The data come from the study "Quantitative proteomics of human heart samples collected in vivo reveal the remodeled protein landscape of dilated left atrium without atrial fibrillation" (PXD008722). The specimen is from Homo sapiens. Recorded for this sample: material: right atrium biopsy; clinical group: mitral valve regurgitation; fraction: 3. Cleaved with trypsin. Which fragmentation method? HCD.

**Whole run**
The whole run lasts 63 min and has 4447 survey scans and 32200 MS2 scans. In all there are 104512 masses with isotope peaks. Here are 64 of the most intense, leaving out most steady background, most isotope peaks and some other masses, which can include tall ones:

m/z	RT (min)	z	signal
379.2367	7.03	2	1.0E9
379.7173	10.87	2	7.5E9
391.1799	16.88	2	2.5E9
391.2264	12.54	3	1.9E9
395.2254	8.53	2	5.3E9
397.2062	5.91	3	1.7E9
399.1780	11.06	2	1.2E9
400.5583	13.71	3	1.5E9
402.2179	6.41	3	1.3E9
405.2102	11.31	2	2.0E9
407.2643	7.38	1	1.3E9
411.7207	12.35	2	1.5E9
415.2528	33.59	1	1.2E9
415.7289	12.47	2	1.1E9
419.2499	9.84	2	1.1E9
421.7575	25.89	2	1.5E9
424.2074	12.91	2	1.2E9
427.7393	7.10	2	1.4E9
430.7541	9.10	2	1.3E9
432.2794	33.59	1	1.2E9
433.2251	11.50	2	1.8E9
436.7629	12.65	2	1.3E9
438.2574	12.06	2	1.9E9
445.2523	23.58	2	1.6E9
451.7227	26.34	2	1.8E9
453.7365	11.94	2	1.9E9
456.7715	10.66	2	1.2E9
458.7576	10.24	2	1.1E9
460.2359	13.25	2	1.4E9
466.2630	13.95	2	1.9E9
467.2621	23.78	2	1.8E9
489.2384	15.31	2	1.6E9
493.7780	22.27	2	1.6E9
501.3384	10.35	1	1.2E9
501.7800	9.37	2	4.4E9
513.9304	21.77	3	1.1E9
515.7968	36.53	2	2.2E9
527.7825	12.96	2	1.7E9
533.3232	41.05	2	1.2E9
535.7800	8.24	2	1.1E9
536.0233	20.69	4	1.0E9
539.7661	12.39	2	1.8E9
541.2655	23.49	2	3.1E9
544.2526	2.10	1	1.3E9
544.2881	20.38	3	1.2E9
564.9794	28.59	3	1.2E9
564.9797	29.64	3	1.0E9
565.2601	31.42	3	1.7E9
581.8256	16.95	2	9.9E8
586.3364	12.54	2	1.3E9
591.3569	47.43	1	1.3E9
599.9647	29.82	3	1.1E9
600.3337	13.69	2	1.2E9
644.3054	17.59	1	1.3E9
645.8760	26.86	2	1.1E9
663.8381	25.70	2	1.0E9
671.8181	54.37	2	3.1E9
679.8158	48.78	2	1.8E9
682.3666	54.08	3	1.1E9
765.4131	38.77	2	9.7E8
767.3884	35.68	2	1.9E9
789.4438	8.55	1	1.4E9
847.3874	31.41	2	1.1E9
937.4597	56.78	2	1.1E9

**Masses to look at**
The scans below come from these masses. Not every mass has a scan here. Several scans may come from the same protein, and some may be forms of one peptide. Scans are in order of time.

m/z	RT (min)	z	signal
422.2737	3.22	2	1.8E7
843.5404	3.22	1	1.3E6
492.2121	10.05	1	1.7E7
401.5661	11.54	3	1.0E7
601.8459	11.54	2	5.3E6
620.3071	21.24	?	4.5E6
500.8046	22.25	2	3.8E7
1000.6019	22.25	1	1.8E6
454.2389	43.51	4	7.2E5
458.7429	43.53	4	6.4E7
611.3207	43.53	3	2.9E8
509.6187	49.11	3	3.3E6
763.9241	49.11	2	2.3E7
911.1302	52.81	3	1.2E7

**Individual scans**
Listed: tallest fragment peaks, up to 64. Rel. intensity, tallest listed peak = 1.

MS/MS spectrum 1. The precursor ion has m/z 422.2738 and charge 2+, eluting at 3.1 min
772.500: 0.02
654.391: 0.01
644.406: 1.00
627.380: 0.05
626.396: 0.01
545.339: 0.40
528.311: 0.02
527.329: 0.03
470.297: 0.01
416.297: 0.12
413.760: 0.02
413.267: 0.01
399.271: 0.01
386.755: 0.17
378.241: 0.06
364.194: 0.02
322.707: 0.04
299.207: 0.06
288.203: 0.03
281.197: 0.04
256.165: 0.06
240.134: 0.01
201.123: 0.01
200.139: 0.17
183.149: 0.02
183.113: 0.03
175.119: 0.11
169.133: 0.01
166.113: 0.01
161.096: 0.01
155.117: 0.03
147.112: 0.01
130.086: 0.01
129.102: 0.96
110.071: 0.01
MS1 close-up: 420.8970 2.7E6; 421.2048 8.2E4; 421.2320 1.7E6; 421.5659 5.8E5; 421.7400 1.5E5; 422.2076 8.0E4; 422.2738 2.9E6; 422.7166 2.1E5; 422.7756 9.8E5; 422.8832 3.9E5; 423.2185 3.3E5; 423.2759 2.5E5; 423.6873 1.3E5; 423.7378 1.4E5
Fragment assignments:
644.41 y5
545.34 y4
200.14 b2
386.76 y6(2+)
416.30 y3
175.12 y1
378.24 y6-NH3(2+)
299.21 b3
627.38 y5-NH3
281.20 b3-H2O
322.71 y5(2+)
183.11 b2-NH3
288.20 y2
527.33 y4-H2O
772.50 y6
528.31 y4-NH3
413.76 prec-NH3(2+)
413.27 prec-H2O(2+)
399.27 y3-NH3
626.40 y5-H2O
470.30 internal-VEKL
Ranking:
1) AKVEKLR, probable, 90%
2) AKVEIRK, outside chance, 5%
More than one sequence is compatible with the scan.

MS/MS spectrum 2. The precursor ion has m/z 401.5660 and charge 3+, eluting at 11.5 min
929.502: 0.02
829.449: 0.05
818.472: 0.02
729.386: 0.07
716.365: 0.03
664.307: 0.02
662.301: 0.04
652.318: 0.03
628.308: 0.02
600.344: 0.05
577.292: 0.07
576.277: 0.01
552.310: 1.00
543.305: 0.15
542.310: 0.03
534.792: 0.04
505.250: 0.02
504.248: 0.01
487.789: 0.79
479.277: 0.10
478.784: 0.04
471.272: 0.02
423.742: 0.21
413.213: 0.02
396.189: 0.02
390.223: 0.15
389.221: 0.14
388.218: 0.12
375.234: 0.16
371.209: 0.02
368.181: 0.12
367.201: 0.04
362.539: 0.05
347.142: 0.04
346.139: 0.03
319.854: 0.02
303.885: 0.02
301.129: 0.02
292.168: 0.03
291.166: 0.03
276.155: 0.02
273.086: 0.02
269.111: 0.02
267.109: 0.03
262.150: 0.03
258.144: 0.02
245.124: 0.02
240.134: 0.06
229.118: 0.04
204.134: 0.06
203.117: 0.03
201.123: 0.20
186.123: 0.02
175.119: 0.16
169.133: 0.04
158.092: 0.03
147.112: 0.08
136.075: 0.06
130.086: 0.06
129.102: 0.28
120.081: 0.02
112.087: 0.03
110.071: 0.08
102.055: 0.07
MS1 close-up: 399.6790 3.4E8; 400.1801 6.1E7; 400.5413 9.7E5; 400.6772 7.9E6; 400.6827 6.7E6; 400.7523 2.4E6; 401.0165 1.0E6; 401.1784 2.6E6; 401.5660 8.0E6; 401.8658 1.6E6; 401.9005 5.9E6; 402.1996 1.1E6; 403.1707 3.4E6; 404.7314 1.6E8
Fragment assignments:
552.31 y9(2+)
487.79 y8(2+)
423.74 y7(2+)
201.12 a2
375.23 y3
175.12 y1
543.31 y9-H2O(2+)
479.28 y8-NH3(2+)
102.06 Imm-E
577.29 y5
240.13 internal-EK-H2O
829.45 y7-NH3
229.12 b2
478.78 y8-H2O(2+)
367.20 y6(2+)
716.37 y6-NH3
112.09 Imm-R-NH3
262.15 y2
158.09 y1-NH3
258.14 internal-EK
245.12 y2-NH3
471.27 b8(2+)
Ranking:
1) VEKLRSDLSR, secure, 99%

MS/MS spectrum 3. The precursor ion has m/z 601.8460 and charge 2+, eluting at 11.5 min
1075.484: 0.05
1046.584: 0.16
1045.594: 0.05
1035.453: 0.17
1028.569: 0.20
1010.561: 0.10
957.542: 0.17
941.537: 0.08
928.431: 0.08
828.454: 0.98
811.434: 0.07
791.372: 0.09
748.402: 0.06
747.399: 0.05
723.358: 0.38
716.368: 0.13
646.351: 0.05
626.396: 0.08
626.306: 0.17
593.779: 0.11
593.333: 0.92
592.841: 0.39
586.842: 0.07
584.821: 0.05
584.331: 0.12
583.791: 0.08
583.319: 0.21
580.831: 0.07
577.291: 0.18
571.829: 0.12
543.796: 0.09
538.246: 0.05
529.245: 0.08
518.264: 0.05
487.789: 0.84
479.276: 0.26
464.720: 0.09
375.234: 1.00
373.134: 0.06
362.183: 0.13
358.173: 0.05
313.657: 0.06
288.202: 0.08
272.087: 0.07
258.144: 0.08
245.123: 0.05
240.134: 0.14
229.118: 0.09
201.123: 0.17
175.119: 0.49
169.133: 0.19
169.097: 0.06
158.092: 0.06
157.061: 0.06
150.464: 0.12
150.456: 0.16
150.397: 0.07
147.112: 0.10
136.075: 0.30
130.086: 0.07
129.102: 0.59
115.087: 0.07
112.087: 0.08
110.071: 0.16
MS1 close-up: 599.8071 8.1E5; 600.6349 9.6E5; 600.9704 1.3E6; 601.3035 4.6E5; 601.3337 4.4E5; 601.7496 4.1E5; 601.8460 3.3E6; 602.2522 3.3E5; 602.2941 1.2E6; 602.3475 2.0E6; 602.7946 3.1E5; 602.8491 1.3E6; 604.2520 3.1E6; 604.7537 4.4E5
The same neutral mass as scan 2, at another charge and at about the same time. Recurring here: that scan's b2, y1, y3, y5 and y8(2+).
Fragment assignments:
375.23 y3
828.45 b7
593.33 prec-NH3(2+)
487.79 y8(2+)
175.12 y1
592.84 prec-H2O(2+)
479.28 y8-NH3(2+)
1028.57 b9
577.29 y5
201.12 a2
957.54 y8-NH3
240.13 internal-EK-H2O
716.37 y6-NH3
1010.56 b9-H2O
543.80 y9-NH3(2+)
229.12 b2
941.54 b8
258.14 internal-EK
626.40 b5
112.09 Imm-R-NH3
811.43 b7-NH3
158.09 y1-NH3
245.12 y2-NH3
Ranking:
1) VEKLRSDLSR, secure, 99%

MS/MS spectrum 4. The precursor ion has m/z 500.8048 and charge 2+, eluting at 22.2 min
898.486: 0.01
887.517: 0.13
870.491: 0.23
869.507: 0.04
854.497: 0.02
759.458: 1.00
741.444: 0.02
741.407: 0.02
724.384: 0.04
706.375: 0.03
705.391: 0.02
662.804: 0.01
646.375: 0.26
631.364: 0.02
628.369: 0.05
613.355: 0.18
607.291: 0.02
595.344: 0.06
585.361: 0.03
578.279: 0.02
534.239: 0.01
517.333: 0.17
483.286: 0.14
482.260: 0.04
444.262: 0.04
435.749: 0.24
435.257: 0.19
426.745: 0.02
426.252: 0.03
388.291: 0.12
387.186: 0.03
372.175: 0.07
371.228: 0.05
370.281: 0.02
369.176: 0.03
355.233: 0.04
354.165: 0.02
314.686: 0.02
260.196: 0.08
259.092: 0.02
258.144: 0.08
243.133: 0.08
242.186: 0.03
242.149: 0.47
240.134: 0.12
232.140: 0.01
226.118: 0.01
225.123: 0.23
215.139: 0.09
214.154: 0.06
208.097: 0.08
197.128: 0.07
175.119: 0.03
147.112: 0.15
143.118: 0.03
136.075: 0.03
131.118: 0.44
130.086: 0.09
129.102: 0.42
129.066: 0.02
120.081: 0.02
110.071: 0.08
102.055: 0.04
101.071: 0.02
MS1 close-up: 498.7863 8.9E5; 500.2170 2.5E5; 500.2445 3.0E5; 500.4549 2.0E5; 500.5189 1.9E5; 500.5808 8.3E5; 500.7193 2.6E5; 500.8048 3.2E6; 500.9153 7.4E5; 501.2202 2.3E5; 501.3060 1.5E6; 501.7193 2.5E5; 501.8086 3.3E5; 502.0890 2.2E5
Fragment assignments:
759.46 y6
242.15 b2
129.10 y1-H2O
646.38 y5
435.75 y7-NH3(2+)
225.12 b2-NH3
870.49 y7-NH3
435.26 y7-H2O(2+)
517.33 y4
147.11 y1
887.52 y7
240.13 internal-EK-H2O
388.29 y3
130.09 y1-NH3
215.14 internal-LE-CO
243.13 internal-LE
260.20 y2
258.14 internal-EK
372.18 internal-LEE
214.15 a2
628.37 y5-H2O
371.23 y6-H2O(2+)
724.38 b6-NH3
869.51 y7-H2O
444.26 y7(2+)
355.23 b3
102.06 Imm-E
369.18 internal-EEK-H2O
387.19 internal-EEK
242.19 y2-H2O
101.07 Imm-Q
741.44 y6-H2O
354.17 internal-LEE-H2O
259.09 internal-EE
370.28 y3-H2O
854.50 b7
741.41 b6
314.69 y5-H2O(2+)
Ranking:
1) LQLEEKLK, secure, 99%

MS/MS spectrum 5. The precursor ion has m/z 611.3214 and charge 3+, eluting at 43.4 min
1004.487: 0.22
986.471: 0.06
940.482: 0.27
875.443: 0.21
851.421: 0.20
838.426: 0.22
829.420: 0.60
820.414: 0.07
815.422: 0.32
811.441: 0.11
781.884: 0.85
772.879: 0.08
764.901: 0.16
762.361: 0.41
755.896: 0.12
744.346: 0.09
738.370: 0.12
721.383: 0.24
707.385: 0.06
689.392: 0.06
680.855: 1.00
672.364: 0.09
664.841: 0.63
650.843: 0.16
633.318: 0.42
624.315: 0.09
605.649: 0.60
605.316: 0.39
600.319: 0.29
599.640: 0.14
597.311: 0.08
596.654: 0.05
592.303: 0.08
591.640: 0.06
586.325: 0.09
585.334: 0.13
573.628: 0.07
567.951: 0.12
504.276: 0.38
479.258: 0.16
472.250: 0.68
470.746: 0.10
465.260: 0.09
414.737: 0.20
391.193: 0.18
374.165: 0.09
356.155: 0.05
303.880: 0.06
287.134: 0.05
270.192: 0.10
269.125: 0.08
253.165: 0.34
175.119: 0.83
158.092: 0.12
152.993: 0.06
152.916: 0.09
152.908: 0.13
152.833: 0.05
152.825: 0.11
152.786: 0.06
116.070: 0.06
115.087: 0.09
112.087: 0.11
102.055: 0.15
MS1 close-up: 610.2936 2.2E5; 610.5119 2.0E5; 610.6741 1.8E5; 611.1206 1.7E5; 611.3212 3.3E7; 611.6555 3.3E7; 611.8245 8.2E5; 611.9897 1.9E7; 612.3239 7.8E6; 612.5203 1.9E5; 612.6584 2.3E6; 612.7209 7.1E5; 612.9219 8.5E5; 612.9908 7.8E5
Fragment assignments:
680.86 y11(2+)
781.88 y13(2+)
175.12 y1
472.25 b4
664.84 b11(2+)
605.65 prec-NH3(3+)
829.42 b14(2+)
633.32 y5
762.36 y6
605.32 prec-H2O(3+)
504.28 y4
253.17 b2-NH3
600.32 b10(2+)
940.48 b8-NH3
721.38 b12(2+)
1004.49 y8
875.44 y7
851.42 y14-NH3(2+)
414.74 b7(2+)
391.19 y3
764.90 b13(2+)
479.26 b8(2+)
102.06 Imm-E
585.33 b5
755.90 b13-H2O(2+)
738.37 y12(2+)
158.09 y1-NH3
112.09 Imm-R-NH3
811.44 b7-NH3
470.75 b8-NH3(2+)
270.19 b2
624.32 y10(2+)
374.17 y3-NH3
744.35 y6-H2O
672.36 b6
772.88 y13-H2O(2+)
573.63 y14(3+)
820.41 b14-H2O(2+)
986.47 y8-H2O
287.13 y2-NH3
Ranking:
1) LRSDLSRELEEISER, secure, 99%

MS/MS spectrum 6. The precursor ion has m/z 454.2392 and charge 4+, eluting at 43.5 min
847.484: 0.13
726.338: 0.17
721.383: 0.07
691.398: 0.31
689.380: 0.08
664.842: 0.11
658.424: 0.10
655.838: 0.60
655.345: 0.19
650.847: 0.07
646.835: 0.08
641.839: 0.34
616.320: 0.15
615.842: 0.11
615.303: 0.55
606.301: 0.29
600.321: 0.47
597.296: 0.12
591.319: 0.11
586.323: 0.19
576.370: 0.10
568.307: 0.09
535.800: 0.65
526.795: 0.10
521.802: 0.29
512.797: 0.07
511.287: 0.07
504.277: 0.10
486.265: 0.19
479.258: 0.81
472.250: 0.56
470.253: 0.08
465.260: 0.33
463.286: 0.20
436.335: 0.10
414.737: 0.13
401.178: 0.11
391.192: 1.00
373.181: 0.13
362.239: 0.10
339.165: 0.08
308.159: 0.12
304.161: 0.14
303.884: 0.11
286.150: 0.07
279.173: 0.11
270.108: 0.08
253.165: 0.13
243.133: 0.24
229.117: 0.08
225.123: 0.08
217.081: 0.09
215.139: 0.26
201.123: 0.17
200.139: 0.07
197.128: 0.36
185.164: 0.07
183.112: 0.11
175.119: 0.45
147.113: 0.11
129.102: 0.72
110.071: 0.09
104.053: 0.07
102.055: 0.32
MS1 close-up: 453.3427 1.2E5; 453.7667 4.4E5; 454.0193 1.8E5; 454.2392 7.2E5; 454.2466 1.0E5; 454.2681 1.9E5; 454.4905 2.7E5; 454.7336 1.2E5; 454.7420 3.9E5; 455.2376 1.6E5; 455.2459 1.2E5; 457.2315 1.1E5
Fragment assignments:
391.19 y3
479.26 b8(2+)
535.80 b9(2+)
655.84 b11(2+)
472.25 b4
615.30 y5
600.32 b10(2+)
175.12 y1
197.13 internal-E(-18.01)I-CO
102.06 Imm-E
606.30 y10-H2O(2+)
215.14 internal-EL-CO
243.13 internal-EL
655.35 b6-NH3
486.27 y4-H2O
726.34 y6-H2O
201.12 internal-LS
304.16 y2
414.74 b7(2+)
373.18 y3-H2O
253.17 b2-NH3
308.16 y5(2+)
597.30 y5-H2O
591.32 b10-H2O(2+)
183.11 internal-LS-H2O
504.28 y4
526.80 b9-H2O(2+)
217.08 internal-SE
568.31 b5-NH3
646.84 b11-H2O(2+)
470.25 b8-H2O(2+)
225.12 internal-E(-18.01)I
229.12 internal-DL
286.15 y2-H2O
Ranking:
1) LRSDLSRELEE(-18.01)ISER, uncertain, 50%
2) LRSDLSRELEEIS(-18.01)ER, outside chance, 35%
3) LRSDLSRELEEISE(-18.01)R, outside chance, 5%
Too few site-determining ions to place the modification firmly.

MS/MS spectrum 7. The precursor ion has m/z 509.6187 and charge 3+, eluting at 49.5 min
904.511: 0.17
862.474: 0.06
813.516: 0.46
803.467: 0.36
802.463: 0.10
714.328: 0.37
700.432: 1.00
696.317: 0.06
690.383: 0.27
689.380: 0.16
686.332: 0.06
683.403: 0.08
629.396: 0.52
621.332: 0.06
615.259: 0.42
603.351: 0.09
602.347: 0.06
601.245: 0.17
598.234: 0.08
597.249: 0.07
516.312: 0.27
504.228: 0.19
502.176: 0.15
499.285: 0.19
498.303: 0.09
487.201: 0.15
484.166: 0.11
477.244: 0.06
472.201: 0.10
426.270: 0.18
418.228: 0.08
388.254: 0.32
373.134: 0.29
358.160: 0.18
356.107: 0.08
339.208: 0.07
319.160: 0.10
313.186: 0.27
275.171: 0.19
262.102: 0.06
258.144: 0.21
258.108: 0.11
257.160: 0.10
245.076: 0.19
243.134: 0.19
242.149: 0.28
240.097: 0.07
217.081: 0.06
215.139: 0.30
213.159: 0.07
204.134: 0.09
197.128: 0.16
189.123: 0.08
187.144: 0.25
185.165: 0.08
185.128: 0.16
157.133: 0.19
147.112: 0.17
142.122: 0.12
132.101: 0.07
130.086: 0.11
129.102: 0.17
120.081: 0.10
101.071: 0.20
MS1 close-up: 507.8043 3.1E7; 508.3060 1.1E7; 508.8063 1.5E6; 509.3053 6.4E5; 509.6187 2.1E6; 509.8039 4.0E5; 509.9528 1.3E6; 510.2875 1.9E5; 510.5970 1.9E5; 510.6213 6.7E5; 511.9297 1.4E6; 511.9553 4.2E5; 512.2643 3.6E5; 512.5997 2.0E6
Fragment assignments:
700.43 y6
629.40 y5
813.52 y7
615.26 b5
714.33 b6
388.25 y3
215.14 a2
373.13 internal-DEQ
242.15 internal-LQ
516.31 y4
313.19 internal-ALQ
258.14 y2-NH3
101.07 Imm-Q
157.13 internal-LA-CO
243.13 b2
245.08 internal-ED
275.17 y2
499.29 y4-NH3
426.27 internal-LALQ
358.16 b3
129.10 y1-H2O
147.11 y1
185.13 internal-LA
502.18 internal-EDEQ
487.20 b4
258.11 internal-EQ
130.09 y1-NH3
257.16 y2-H2O
472.20 internal-DEQV
498.30 y4-H2O
598.23 b5-NH3
185.17 internal-VL-CO
683.40 y6-NH3
240.10 internal-EQ-H2O
597.25 b5-H2O
213.16 internal-VL
686.33 a6
217.08 internal-ED-CO
696.32 b6-H2O
Ranking:
1) IEDEQVLALQLQK, secure, 99%

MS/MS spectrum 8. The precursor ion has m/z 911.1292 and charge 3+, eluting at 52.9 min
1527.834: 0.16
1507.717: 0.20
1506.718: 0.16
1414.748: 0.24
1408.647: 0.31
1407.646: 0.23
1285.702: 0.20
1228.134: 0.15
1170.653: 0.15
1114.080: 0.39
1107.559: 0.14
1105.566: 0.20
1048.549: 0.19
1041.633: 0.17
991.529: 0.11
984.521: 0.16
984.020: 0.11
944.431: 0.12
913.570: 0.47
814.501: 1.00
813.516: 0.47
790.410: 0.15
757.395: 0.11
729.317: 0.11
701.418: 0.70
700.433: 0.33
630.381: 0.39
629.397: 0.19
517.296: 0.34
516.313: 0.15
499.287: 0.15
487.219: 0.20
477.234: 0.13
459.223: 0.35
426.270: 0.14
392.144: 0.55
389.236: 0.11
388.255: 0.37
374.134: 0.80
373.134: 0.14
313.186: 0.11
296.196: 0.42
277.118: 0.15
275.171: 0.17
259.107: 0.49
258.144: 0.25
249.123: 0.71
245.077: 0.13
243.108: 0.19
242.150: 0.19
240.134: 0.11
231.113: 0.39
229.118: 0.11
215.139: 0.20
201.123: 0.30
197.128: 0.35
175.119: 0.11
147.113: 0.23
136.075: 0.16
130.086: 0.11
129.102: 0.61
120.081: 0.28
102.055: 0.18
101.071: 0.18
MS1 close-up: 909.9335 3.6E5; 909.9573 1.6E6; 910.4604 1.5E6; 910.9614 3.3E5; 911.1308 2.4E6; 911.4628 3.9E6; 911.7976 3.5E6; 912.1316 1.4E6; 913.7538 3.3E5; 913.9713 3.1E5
Against scan 7, this peptide measures about 1204.53 Da heavier. Recurring here: that scan's y1, y2 and y3.
Fragment assignments:
814.50 y7
374.13 b3-H2O
249.12 a2
701.42 y6
129.10 y1-H2O
392.14 b3
259.11 b2-H2O
913.57 y8
1114.08 y19(2+)
630.38 y5
388.26 y3
517.30 y4
201.12 internal-DI-CO
120.08 Imm-F
258.14 y2-NH3
1414.75 y12
147.11 y1
1105.57 y19-NH3(2+)
487.22 b4-H2O
1285.70 y11
242.15 internal-LQ
243.11 internal-NQ
1048.55 y18-NH3(2+)
101.07 Imm-Q
102.06 a1
275.17 y2
1041.63 y9
1527.83 y13
984.52 y17-NH3(2+)
277.12 b2
499.29 y4-H2O
1228.13 y21(2+)
373.13 internal-DEQ
245.08 internal-ED
729.32 b6-H2O
130.09 y1-NH3
984.02 y17-H2O(2+)
229.12 internal-DI
Ranking:
1) EFDINQQNSKIEDEQVLALQ(+0.98)LQK, probable, 90%

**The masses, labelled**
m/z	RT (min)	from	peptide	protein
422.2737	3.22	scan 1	AKVEKLR	MYH6 (or a close relative)
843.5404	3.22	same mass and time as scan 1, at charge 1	AKVEKLR	MYH6 (or a close relative)
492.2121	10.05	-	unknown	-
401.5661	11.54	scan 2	VEKLRSDLSR	MYH6 (or a close relative)
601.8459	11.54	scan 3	VEKLRSDLSR	MYH6 (or a close relative)
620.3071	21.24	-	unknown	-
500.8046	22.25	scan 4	LQLEEKLK	MYH6
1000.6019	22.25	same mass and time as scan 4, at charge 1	LQLEEKLK	MYH6
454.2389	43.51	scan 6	LRSDLSRELEE(-18.01)ISER (site uncertain)	MYH6 (or a close relative)
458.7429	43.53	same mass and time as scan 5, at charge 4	LRSDLSRELEEISER	MYH6 (or a close relative)
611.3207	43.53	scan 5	LRSDLSRELEEISER	MYH6 (or a close relative)
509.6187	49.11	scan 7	IEDEQVLALQLQK	MYH6
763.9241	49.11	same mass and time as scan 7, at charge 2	IEDEQVLALQLQK	MYH6
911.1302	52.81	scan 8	EFDINQQNSKIEDEQVLALQ(+0.98)LQK	MYH6

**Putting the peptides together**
- Scans 1, 2, 3, 4, 5, 6, 7 and 8: 6 peptides of Myosin-6 (MYH6, P13533). These scans cover residues 1076-1083, 1086-1108 and 1132-1151 of its 1939 residues. 3 of the peptides could also come from a close relative.